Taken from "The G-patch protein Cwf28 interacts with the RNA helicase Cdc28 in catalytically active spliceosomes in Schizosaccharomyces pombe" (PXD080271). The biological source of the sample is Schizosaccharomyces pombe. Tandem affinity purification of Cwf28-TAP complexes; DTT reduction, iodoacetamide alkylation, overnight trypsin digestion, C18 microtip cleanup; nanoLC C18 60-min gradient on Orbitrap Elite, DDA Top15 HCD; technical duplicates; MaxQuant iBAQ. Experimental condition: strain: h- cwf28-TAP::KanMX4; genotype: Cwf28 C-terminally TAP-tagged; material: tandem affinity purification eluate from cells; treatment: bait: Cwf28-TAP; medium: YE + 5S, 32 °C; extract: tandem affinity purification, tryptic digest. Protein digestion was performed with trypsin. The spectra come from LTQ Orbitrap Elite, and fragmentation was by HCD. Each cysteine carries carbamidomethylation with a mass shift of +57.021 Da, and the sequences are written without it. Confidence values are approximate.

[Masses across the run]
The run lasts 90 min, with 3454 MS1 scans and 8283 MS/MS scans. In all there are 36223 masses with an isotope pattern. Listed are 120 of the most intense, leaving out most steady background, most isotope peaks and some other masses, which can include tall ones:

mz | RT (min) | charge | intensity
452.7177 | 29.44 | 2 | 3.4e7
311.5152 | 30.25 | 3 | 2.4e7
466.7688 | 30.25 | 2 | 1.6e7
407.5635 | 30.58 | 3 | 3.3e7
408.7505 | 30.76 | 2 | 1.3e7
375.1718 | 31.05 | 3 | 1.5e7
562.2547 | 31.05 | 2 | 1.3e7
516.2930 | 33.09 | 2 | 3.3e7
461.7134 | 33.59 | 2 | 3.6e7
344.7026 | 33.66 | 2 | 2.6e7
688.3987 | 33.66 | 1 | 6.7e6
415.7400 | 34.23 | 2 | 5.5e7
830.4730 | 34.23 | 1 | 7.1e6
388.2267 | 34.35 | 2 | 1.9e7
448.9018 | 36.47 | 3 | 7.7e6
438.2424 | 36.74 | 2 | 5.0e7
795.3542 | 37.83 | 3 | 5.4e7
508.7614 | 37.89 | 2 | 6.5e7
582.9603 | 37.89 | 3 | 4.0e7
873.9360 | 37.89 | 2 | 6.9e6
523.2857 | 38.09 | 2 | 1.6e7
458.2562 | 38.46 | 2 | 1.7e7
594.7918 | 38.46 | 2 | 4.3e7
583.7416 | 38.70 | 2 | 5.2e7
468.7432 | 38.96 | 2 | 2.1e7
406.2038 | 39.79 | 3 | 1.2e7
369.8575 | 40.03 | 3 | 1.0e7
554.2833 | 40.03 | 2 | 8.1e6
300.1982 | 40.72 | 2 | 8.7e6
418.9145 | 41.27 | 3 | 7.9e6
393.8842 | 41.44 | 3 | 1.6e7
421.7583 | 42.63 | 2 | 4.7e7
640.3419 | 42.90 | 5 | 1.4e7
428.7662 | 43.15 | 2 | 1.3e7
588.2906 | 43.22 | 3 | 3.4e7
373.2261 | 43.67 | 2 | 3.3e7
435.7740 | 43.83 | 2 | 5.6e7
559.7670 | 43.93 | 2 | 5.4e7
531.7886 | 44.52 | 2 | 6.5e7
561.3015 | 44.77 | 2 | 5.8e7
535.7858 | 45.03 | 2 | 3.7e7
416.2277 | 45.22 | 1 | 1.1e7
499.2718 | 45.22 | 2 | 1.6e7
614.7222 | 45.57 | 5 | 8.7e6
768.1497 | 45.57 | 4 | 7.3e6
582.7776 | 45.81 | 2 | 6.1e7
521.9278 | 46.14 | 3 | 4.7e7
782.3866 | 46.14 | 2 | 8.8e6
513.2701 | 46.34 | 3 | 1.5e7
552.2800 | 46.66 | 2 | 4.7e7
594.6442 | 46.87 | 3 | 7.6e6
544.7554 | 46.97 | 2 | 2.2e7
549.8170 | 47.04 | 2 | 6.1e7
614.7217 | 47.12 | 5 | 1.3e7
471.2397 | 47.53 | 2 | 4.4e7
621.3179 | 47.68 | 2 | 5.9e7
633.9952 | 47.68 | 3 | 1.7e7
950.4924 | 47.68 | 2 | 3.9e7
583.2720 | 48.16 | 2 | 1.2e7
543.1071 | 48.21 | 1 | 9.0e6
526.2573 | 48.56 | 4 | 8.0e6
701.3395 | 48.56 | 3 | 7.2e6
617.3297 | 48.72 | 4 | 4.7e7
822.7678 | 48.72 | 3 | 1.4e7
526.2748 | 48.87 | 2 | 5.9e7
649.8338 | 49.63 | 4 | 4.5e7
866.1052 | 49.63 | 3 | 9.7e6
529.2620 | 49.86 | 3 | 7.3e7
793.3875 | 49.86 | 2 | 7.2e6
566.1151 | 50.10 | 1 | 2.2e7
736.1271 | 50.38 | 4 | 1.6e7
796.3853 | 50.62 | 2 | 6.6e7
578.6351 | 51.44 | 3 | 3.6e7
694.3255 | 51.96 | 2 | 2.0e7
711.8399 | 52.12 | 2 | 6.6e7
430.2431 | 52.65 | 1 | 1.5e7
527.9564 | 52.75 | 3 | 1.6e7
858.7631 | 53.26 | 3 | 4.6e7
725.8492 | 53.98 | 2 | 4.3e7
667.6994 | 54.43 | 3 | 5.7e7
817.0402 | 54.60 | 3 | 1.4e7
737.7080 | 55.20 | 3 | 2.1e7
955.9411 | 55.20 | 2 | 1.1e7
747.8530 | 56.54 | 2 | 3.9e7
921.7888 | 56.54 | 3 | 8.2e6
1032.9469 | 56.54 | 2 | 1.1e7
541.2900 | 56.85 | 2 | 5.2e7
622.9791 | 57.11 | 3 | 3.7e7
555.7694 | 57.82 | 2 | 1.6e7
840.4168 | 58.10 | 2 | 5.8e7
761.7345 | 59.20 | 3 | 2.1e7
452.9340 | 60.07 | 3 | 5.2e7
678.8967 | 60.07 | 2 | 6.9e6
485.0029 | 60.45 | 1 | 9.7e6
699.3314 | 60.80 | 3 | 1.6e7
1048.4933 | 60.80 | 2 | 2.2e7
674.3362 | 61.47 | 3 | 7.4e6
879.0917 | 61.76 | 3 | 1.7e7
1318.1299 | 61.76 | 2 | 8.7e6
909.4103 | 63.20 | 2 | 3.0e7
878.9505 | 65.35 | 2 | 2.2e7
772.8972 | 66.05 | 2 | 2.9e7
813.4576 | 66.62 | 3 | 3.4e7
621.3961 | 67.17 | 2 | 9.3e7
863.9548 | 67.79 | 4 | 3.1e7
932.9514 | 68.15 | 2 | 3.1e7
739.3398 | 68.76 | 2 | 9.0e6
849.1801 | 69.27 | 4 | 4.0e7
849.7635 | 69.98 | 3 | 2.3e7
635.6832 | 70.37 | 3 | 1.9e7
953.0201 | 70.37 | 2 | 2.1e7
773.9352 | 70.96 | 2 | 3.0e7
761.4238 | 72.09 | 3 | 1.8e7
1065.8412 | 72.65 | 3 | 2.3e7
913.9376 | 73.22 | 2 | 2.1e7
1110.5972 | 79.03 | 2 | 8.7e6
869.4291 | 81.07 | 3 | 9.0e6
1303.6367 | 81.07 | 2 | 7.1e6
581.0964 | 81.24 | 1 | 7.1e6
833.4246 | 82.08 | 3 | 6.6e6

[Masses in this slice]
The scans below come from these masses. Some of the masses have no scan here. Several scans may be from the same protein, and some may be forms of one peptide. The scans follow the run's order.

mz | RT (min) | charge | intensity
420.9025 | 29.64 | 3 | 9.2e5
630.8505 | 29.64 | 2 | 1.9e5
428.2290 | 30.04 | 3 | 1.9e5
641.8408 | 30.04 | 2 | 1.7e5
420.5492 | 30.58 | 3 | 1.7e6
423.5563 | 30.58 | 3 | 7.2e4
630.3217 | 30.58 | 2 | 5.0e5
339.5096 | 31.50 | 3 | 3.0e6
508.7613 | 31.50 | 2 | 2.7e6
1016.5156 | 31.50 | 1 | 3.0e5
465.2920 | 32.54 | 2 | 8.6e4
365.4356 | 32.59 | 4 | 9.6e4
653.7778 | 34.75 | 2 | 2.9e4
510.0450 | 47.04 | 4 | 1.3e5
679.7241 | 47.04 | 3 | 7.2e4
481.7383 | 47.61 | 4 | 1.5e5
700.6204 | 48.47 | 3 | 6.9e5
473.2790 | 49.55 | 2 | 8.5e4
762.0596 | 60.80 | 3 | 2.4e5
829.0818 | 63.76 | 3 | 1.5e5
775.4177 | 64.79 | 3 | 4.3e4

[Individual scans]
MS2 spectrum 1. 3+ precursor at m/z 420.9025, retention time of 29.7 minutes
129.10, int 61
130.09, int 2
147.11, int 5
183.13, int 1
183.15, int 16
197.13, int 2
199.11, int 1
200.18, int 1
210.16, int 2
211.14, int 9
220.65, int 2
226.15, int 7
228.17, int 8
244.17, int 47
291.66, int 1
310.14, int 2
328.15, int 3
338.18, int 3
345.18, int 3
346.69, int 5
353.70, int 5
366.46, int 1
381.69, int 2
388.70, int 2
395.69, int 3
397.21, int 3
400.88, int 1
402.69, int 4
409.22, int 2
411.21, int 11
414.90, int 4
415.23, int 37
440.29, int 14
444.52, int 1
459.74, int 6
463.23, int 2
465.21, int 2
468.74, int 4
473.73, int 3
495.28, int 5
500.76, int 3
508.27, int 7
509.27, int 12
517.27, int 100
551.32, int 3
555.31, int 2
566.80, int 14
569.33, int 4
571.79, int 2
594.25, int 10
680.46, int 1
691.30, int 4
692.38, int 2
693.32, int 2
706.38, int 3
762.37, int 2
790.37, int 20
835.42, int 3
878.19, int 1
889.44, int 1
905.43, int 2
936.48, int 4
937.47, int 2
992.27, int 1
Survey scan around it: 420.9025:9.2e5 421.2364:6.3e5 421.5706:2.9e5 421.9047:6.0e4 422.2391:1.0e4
Possible sequences:
1) KVPTEHEPVPK: 99%
From: Large ribosomal subunit protein eL20A (rpl2001, P0CT68)
Peak labels:
129.10	y1-H2O
130.09	y1-NH3
147.11	y1
197.13	internal-VP
199.11	internal-PT
200.18	a2
210.16	b2-H2O
211.14	b2-NH3
220.65	y4++
226.15	y2-H2O
228.17	b2
244.17	y2
310.14	internal-PTE-H2O
328.15	internal-PTE
338.18	b6-NH3++
345.18	y6-NH3++
346.69	b6++
353.70	y6++
402.69	b7-NH3++
411.21	b7++
414.90	prec-H2O+++
415.23	prec-NH3+++
440.29	y4
459.74	b8++
463.23	internal-HEPV
465.21	internal-PTEH
468.74	y8++
500.76	b9-NH3++
508.27	y9-H2O++
509.27	b9++
517.27	y9++
551.32	y5-H2O
555.31	b5
566.80	y10++
569.33	y5
594.25	internal-PTEHE
691.30	internal-PTEHEP
692.38	b6
706.38	y6
835.42	y7
936.48	y8

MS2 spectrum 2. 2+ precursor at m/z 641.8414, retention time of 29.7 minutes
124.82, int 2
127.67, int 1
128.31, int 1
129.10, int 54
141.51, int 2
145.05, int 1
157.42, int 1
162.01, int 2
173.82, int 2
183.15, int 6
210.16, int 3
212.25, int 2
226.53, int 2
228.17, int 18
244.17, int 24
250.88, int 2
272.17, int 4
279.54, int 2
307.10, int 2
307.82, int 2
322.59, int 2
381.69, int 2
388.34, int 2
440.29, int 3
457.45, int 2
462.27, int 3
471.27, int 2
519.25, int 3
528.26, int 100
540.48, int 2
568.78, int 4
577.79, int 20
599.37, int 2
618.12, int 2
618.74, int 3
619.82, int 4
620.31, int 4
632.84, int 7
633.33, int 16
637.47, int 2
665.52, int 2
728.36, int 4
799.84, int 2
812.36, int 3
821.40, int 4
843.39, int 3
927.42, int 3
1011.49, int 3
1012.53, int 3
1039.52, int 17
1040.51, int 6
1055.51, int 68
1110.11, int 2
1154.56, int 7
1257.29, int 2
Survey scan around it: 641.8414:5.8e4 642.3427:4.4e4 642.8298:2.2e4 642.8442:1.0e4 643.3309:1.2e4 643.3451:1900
Compared with scan 1, this peptide measures about 21.98 Da heavier. Shared peaks include scan 1's b2, y2 and y4. Shifted by that mass, divided by the ion's charge: scan 1's y6 to 728.36, y9++ to 528.26, y10++ to 577.79.
Possible sequences:
1) KVPTEHEPVPK and a sodium ion in place of a proton (+21.982 Da), position not fixed by the fragments: 90%
From: Large ribosomal subunit protein eL20A (rpl2001, P0CT68)
Peak labels:
129.10	y1-H2O
210.16	b2-H2O
228.17	b2
244.17	y2
440.29	y4
519.25	y9-H2O++
528.26	y9++
568.78	b10++
577.79	y10++
632.84	prec-H2O++
633.33	prec-NH3++
728.36	y6
843.39	b7
1039.52	b9
1055.51	y9
1154.56	y10

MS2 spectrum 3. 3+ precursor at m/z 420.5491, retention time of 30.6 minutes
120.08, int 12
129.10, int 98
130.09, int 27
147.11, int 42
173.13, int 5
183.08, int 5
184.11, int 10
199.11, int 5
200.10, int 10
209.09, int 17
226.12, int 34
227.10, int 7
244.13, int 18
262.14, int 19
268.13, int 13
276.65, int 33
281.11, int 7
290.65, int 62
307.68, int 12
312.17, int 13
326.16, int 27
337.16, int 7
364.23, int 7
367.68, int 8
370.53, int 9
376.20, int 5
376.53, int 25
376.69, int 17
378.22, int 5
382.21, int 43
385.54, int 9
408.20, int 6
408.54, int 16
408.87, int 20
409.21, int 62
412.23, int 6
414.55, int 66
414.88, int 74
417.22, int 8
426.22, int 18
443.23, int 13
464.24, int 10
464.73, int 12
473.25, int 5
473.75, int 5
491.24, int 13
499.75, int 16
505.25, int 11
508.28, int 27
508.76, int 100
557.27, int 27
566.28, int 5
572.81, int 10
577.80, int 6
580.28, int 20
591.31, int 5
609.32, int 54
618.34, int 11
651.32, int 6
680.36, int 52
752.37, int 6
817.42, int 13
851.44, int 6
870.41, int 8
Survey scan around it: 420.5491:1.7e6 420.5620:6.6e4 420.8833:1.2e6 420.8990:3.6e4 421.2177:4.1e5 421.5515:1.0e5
Possible sequences:
1) DKAQHATVFDK: 99%
From: Small ribosomal subunit protein eS25A (rps2502, P79009) (or a close relative)
Peak labels:
120.08	imm(F)
129.10	y1-H2O
130.09	y1-NH3
147.11	y1
200.10	internal-AQ
226.12	b2-H2O
227.10	b2-NH3
244.13	b2
262.14	y2
290.65	b5++
326.16	b6++
337.16	internal-AQH
367.68	b7-H2O++
376.69	b7++
382.21	y10+++
408.20	internal-AQHA
409.21	y3
414.55	prec-H2O+++
414.88	prec-NH3+++
417.22	b8-H2O++
426.22	b8++
443.23	b4
464.24	y8-H2O++
464.73	y8-NH3++
473.25	y8++
473.75	y8++ iso1
499.75	b9++
508.28	y4
508.76	y9++
557.27	b10++
572.81	y10++
580.28	b5
591.31	y5-H2O
609.32	y5
651.32	b6
680.36	y6
752.37	b7
817.42	y7
851.44	b8

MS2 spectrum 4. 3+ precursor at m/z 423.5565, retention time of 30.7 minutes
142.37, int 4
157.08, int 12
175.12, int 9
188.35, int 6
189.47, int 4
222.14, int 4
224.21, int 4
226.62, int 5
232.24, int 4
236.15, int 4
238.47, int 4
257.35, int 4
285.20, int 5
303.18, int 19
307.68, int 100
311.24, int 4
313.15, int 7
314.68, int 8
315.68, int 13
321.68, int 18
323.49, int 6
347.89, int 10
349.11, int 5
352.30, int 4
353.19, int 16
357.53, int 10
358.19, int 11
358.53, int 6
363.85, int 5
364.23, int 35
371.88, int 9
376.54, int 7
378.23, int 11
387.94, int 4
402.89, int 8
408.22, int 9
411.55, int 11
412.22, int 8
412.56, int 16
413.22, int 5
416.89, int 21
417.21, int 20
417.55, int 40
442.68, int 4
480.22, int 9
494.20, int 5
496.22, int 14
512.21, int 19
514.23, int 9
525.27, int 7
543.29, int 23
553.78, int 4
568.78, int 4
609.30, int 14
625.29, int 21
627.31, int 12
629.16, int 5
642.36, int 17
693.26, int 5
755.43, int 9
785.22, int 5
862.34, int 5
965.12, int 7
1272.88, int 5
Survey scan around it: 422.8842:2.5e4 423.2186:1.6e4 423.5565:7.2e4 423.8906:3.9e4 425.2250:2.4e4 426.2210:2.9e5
Possible sequences: none found

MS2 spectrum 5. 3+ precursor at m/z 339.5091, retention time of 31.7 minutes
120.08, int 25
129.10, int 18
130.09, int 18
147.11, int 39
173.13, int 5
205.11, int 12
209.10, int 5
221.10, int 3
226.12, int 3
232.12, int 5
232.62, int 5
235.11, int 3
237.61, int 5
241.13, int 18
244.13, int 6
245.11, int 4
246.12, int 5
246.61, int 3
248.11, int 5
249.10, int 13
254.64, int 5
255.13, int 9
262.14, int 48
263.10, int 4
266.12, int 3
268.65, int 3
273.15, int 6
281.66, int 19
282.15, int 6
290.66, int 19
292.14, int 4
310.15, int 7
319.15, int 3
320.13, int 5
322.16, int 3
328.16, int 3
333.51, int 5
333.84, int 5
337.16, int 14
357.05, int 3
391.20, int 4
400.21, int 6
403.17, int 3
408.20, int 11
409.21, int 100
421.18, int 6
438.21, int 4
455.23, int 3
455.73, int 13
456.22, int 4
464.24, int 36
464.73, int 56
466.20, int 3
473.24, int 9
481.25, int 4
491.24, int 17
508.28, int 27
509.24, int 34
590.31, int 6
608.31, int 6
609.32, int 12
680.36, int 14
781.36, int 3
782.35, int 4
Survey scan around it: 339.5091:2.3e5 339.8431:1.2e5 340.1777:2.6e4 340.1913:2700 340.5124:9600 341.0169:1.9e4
Compared with scan 3, this peptide measures about 243.12 Da lighter. The peaks in common include scan 3's y1, y2, y3, y4, y5, y6 and y8++. Moved by the same mass, divided by the ion's charge: scan 3's b5 to 337.16 (b3 here), b6 to 408.20 (b4 here), b7 to 509.24 (b5 here), b7++ to 255.13 (b5++ here), b8 to 608.31 (b6 here).
Possible sequences:
1) AQHATVFDK: 99%
From: Small ribosomal subunit protein eS25A (rps2502, P79009) (or a close relative)
Peak labels:
120.08	imm(F)
129.10	y1-H2O
130.09	y1-NH3
147.11	y1
205.11	y3++
209.10	internal-HA
235.11	internal-FD-CO
244.13	y2-H2O
245.11	y2-NH3
246.12	b5-H2O++
246.61	b5-NH3++
254.64	y4++
255.13	b5++
262.14	y2
263.10	internal-FD
266.12	internal-QH
273.15	y7+++
292.14	internal-HAT-H2O
310.15	internal-HAT
319.15	b3-H2O
320.13	b3-NH3
333.51	prec-H2O+++
333.84	prec-NH3+++
337.16	b3
391.20	y3-H2O
400.21	y7-H2O++
408.20	b4
409.21	y3
438.21	internal-QHAT
464.24	y8-H2O++
464.73	y8-NH3++
473.24	y8++
481.25	a5
491.24	b5-H2O
508.28	y4
509.24	b5
590.31	b6-H2O
608.31	b6
609.32	y5
680.36	y6

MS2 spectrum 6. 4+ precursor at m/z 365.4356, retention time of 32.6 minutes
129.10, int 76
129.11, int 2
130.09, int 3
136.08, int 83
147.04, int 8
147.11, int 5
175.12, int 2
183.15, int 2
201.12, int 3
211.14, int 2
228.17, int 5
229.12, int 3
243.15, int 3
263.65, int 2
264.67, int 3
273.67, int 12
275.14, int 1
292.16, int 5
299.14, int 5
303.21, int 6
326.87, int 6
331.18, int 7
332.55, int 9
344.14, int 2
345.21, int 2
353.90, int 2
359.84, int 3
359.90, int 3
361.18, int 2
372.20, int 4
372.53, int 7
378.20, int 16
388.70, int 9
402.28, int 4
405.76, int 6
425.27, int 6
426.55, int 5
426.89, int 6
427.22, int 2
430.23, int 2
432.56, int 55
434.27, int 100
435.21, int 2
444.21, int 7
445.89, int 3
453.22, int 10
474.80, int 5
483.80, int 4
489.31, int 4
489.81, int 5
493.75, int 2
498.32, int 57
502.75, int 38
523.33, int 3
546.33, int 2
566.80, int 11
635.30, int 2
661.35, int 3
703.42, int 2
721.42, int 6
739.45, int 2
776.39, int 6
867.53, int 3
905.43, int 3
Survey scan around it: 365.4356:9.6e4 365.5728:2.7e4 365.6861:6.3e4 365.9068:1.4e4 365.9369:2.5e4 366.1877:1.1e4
Possible sequences:
1) YYKVEDDGSVKR: 99%
From: Ubiquitin-ribosomal protein eS31A fusion protein (ubi3, P0C016) (or a close relative)
Peak labels:
136.08	imm(Y)
175.12	y1
201.12	internal-VE-CO
228.17	internal-KV
229.12	internal-VE
264.67	y5-H2O++
273.67	y5++
292.16	internal-YK
299.14	a2
303.21	y2
331.18	y6++
344.14	internal-VED
361.18	prec-NH3++++
378.20	y10+++
388.70	y7++
402.28	y3
432.56	y11+++
444.21	y8-H2O++
453.22	y8++
489.31	y4
493.75	y9-H2O++
502.75	y9++
546.33	y5
566.80	y10++
776.39	y7
905.43	y8

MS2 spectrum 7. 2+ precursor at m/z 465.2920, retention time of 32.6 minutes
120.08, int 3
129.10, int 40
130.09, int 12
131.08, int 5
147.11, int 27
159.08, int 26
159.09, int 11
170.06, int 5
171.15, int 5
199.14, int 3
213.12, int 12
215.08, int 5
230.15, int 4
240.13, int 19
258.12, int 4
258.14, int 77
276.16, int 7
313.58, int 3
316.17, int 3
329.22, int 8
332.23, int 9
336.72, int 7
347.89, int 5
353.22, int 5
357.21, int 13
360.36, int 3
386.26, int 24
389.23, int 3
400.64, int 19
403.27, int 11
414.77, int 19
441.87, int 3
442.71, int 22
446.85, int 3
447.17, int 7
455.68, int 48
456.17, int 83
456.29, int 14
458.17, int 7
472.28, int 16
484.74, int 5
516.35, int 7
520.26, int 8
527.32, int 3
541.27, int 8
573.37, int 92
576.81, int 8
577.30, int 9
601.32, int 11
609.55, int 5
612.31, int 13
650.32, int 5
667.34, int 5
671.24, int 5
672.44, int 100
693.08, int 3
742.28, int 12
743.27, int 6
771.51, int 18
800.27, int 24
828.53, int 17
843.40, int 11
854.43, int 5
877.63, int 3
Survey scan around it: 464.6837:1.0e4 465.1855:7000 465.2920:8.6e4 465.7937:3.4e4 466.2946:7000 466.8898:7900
Possible sequences:
1) TGVVGLAGKK: 99%
From: Large ribosomal subunit protein eL20A (rpl2001, P0CT68)
Peak labels:
129.10	y1-H2O
130.09	y1-NH3
131.08	a2
147.11	y1
159.08	b2
171.15	internal-VV-CO
199.14	internal-VV
230.15	a3
240.13	b3-H2O
258.14	b3
329.22	a4
332.23	y3
336.72	y7++
357.21	b4
386.26	y8++
403.27	y4
414.77	y9++
456.29	prec-H2O++
516.35	y5
527.32	b6
573.37	y6
672.44	y7
771.51	y8
828.53	y9

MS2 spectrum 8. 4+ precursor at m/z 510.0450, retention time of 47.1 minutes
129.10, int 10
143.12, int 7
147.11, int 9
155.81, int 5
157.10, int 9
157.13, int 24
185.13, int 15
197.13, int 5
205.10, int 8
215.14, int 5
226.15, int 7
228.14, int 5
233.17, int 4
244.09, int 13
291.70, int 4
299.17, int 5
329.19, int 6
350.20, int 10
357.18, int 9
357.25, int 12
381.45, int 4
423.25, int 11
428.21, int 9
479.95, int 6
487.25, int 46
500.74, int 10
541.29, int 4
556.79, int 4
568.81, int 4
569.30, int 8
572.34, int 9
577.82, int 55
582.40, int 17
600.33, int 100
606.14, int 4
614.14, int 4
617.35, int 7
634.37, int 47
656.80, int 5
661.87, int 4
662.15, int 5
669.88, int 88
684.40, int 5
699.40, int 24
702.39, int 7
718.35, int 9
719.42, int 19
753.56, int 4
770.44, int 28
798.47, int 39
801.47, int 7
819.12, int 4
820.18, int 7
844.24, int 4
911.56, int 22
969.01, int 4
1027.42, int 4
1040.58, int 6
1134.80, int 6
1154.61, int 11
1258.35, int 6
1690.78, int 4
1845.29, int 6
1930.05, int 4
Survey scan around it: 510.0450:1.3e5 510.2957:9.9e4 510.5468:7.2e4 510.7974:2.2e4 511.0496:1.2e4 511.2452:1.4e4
Possible sequences:
1) KATGEIVAINEISEPKPLK: 99%
From: Large ribosomal subunit protein eL20A (rpl2001, P0CT68)
Peak labels:
129.10	y1-H2O
147.11	y1
157.13	internal-AI-CO
185.13	internal-AI
226.15	internal-PK
228.14	internal-IN
244.09	internal-NE
291.70	y5++
299.17	internal-AIN
350.20	b7++
357.18	internal-INE
357.25	y3
423.25	y11+++
428.21	internal-AINE
479.95	y13+++
487.25	b5
568.81	y10-H2O++
572.34	a6
577.82	y10++
582.40	y5
600.33	b6
634.37	y11++
669.88	y12++
699.40	b7
719.42	y13++
770.44	b8
798.47	y7
911.56	y8

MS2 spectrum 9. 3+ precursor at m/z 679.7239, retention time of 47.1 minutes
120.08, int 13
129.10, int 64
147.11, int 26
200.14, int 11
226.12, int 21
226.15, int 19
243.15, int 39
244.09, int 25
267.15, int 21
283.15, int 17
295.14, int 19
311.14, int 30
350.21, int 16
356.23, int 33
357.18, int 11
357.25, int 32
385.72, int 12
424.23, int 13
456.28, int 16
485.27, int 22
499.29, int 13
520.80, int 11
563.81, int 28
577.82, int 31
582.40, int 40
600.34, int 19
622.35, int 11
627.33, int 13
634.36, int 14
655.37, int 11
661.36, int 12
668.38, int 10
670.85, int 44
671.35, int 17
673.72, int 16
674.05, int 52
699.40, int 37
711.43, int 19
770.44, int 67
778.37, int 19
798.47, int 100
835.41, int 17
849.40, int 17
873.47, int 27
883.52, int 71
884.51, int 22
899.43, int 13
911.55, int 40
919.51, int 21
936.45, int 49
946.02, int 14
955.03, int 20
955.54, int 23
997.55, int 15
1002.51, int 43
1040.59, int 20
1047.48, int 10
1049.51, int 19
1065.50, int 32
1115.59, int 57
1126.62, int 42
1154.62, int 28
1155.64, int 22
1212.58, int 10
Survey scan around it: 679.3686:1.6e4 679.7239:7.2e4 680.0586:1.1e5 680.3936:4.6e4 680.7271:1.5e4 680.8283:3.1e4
The same neutral mass as scan 8, at another charge and at about the same time. Shared peaks include scan 8's b8, y1, y3, y5, y7, y8, y10++ and y11++.
Possible sequences:
1) KATGEIVAINEISEPKPLK: 99%
From: Large ribosomal subunit protein eL20A (rpl2001, P0CT68)
Peak labels:
129.10	y1-H2O
147.11	y1
200.14	b2
226.15	internal-PK
244.09	internal-NE
350.21	b7++
356.23	y6++
357.18	internal-INE
357.25	y3
385.72	b8++
456.28	y8++
499.29	b10++
520.80	y9++
563.81	b11++
577.82	y10++
582.40	y5
600.34	b6
634.36	y11++
673.72	prec-H2O+++
674.05	prec-NH3+++
699.40	b7
711.43	y6
770.44	b8
798.47	y7
883.52	b9
911.55	y8
919.51	y17++
946.02	b18++
955.03	y18++
997.55	b10
1040.59	y9
1126.62	b11
1154.62	y10
Likely co-fragmented peptide: FYLSAGTDQTTR [z=2] - b2 311.14, b3 424.23, y7 778.37, y8 849.40, y10 1049.51, y11 1212.58

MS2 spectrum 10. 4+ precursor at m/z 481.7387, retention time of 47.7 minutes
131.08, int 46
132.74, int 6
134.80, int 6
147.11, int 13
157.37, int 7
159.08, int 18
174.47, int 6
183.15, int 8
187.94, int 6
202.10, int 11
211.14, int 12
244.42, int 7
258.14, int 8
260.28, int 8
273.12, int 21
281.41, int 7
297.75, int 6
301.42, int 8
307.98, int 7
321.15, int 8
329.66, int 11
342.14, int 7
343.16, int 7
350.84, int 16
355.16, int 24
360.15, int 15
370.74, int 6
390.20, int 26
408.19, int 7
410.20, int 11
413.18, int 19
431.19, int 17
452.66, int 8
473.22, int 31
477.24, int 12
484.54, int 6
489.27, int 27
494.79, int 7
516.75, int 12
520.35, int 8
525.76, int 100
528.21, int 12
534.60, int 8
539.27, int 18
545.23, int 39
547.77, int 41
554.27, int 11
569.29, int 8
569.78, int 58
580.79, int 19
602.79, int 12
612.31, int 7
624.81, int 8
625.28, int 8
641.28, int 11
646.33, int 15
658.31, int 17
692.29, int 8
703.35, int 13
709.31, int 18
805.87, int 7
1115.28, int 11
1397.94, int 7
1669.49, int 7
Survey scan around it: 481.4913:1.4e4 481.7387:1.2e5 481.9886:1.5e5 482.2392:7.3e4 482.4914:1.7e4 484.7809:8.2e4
Possible sequences: unassigned

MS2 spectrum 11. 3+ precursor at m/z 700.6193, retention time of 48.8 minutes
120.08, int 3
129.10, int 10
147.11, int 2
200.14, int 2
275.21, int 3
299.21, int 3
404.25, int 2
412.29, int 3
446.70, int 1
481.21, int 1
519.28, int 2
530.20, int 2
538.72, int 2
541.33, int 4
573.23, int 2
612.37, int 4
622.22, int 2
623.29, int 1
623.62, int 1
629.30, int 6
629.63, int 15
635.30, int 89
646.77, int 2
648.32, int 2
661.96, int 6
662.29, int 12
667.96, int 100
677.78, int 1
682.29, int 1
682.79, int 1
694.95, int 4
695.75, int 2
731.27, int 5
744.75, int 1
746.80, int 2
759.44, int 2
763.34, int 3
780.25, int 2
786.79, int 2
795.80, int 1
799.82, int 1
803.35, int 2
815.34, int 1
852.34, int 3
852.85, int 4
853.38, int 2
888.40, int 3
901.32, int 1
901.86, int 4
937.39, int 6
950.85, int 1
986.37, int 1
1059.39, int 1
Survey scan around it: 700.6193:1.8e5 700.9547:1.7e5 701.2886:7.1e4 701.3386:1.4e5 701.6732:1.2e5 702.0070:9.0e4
Possible sequences: unidentified

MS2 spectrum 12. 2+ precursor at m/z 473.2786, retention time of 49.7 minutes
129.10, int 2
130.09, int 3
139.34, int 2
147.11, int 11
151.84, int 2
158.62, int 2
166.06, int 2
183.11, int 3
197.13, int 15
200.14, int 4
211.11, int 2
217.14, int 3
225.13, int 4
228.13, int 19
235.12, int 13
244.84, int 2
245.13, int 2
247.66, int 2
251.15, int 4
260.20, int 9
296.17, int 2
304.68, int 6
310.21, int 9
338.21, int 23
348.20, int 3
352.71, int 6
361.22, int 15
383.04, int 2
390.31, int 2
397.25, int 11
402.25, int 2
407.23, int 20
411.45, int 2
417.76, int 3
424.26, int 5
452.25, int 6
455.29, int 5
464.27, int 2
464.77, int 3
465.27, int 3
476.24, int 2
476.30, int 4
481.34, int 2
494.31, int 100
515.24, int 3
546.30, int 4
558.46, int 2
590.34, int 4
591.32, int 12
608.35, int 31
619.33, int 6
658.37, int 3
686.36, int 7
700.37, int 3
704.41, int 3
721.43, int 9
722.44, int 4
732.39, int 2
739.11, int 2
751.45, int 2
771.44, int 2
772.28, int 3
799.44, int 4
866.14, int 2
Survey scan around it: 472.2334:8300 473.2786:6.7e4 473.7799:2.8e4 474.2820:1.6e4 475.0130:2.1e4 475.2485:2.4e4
Possible sequences:
1) (pyro)-QLLNPHLK: 99%
From: Large ribosomal subunit protein eL20A (rpl2001, P0CT68)
Peak labels:
129.10	y1-H2O
130.09	y1-NH3
147.11	y1
197.13	a2
225.13	b2
228.13	internal-LN
235.12	internal-PH
247.66	y4++
260.20	y2
296.17	y5-NH3++
304.68	y5++
310.21	a3
338.21	b3
348.20	internal-PHL
352.71	y6-NH3++
361.22	y6++
397.25	y3
417.76	y7++
424.26	a4
452.25	b4
464.27	prec-H2O++
464.77	prec-NH3++
465.27	prec-NH3++ iso1
494.31	y4
591.32	y5-NH3
608.35	y5
658.37	a6
686.36	b6
704.41	y6-NH3
721.43	y6
799.44	b7

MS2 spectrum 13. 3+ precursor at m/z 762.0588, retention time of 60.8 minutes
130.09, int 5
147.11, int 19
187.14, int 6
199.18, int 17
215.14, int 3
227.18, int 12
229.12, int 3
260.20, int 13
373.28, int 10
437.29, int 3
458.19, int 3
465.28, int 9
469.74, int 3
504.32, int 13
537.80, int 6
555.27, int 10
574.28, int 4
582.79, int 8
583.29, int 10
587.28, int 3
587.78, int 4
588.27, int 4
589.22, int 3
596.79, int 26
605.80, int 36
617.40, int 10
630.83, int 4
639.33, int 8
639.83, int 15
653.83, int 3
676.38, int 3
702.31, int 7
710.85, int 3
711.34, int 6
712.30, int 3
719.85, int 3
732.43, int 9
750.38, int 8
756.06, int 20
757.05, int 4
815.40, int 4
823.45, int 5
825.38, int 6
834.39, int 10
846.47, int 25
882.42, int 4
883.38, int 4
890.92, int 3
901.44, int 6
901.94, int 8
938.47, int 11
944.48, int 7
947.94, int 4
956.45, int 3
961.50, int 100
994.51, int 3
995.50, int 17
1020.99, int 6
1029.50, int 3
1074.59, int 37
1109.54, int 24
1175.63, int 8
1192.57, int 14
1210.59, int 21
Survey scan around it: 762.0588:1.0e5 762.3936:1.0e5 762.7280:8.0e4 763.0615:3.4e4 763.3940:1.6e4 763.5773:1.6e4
Possible sequences:
1) IITHPNFNGNTLDNDIMLIK at M+1: 90%
From: Trypsin (P00761, Sus scrofa), a common contaminant
Peak labels:
130.09	y1-NH3
147.11	y1
187.14	y3++
199.18	a2
215.14	internal-IT
227.18	b2
229.12	internal-LD
260.20	y2
373.28	y3
437.29	a4
458.19	internal-LDND
465.28	b4
504.32	y4
537.80	y9++
596.79	b11-NH3++
617.40	y5
676.38	b6
710.85	b13-NH3++
711.34	b13-NH3++ iso1
732.43	y6
756.06	prec-NH3+++
823.45	b7
825.38	b15-NH3++
846.47	y7
901.44	y16-NH3++
901.94	y16-NH3++ iso1
944.48	y8-NH3
961.50	y8
994.51	b9
1074.59	y9
1175.63	y10
1192.57	b11-NH3

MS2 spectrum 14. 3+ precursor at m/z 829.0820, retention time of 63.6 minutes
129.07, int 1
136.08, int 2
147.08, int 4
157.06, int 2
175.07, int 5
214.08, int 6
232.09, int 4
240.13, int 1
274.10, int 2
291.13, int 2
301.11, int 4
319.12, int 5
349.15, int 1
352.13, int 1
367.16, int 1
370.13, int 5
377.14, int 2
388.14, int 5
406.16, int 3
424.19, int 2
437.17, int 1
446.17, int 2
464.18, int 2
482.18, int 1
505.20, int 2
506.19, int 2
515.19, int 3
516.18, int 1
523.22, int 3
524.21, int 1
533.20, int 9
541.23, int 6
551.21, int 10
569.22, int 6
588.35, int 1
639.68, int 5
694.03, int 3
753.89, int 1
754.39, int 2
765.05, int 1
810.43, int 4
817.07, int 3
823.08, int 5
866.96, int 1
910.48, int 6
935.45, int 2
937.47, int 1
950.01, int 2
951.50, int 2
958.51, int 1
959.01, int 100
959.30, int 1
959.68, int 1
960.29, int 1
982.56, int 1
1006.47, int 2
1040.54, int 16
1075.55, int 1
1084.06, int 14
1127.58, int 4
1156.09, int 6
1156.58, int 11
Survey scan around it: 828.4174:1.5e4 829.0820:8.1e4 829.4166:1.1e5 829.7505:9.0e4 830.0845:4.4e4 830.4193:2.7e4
Possible sequences: unknown

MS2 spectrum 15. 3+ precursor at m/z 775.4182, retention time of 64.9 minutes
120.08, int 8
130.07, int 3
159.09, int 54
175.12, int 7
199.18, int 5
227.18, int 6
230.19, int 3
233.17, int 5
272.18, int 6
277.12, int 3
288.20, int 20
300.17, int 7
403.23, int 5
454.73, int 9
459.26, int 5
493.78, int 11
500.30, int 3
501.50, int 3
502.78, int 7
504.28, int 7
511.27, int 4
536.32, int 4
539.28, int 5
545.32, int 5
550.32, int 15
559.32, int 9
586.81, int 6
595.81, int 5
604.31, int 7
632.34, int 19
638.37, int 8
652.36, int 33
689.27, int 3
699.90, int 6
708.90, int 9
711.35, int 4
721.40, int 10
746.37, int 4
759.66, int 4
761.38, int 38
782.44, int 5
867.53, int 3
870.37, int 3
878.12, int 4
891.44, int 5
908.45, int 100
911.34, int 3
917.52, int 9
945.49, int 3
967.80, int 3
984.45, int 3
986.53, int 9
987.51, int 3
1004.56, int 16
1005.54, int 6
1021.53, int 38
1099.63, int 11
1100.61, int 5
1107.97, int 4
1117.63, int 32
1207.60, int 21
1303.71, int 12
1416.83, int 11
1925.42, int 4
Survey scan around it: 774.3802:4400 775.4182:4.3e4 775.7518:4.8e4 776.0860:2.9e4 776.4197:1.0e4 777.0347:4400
Possible sequences:
1) LLQQHTPVSIWLFEQTDIR: 99%
From: Small nuclear ribonucleoprotein E (sme1, Q9USZ3)
Peak labels:
120.08	imm(F)
159.09	imm(W)
175.12	y1
199.18	a2
227.18	b2
272.18	internal-IW-CO
288.20	y2
300.17	internal-IW
403.23	y3
454.73	y7++
459.26	b8++
493.78	b9-H2O++
502.78	b9++
504.28	y4
511.27	y8++
550.32	b10-H2O++
559.32	b10++
604.31	y9++
632.34	y5
652.36	b11++
699.90	b12-H2O++
708.90	b12++
721.40	b6
761.38	y6
782.44	b13++
908.45	y7
917.52	b8
986.53	b9-H2O
987.51	b9-NH3
1004.56	b9
1021.53	y8
1099.63	b10-H2O
1100.61	b10-NH3
1117.63	b10
1207.60	y9
1303.71	b11

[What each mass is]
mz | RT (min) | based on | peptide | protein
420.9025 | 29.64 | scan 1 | KVPTEHEPVPK | rpl2001
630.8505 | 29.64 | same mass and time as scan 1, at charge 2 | KVPTEHEPVPK | rpl2001
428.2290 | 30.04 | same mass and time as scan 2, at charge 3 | KVPTEHEPVPK + a sodium ion in place of a proton (+21.982 Da) (site open) | rpl2001
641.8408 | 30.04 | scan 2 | KVPTEHEPVPK and a sodium ion in place of a proton (+21.982 Da), position not fixed by the fragments | rpl2001
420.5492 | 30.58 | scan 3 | DKAQHATVFDK | rps2502 (or a close relative)
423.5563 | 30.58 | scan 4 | no label | -
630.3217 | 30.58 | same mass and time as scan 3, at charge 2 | DKAQHATVFDK | rps2502 (or a close relative)
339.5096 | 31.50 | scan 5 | AQHATVFDK | rps2502 (or a close relative)
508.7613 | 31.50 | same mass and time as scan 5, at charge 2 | AQHATVFDK | rps2502 (or a close relative)
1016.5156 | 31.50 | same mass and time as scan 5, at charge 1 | AQHATVFDK | rps2502 (or a close relative)
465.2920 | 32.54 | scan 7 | TGVVGLAGKK | rpl2001
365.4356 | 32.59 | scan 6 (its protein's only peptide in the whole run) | YYKVEDDGSVKR | ubi3 (or a close relative) (rests on one peptide)
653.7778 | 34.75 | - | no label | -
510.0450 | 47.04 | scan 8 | KATGEIVAINEISEPKPLK | rpl2001
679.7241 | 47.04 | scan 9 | KATGEIVAINEISEPKPLK | rpl2001
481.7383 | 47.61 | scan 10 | no label | -
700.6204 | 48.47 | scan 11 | no label | -
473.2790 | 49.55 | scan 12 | (pyro)-QLLNPHLK | rpl2001
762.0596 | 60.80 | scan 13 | IITHPNFNGNTLDNDIMLIK at M+1 | Trypsin (P00761) of Sus scrofa, a contaminant
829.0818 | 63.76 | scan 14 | no label | -
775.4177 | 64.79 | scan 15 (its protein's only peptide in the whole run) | LLQQHTPVSIWLFEQTDIR | sme1 (rests on one peptide)

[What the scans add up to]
- Scans 1, 2, 7, 8, 9 and 12: 4 peptides of Large ribosomal subunit protein eL20A (rpl2001, P0CT68). These scans cover residues 12-22, 52-70, 141-148 and 156-165 of its 176 residues.
- Scans 3 and 5: 2 peptides of Small ribosomal subunit protein eS25A (rps2502, P79009). These scans cover residues 14-24 of its 89 residues. Each could also come from a close relative.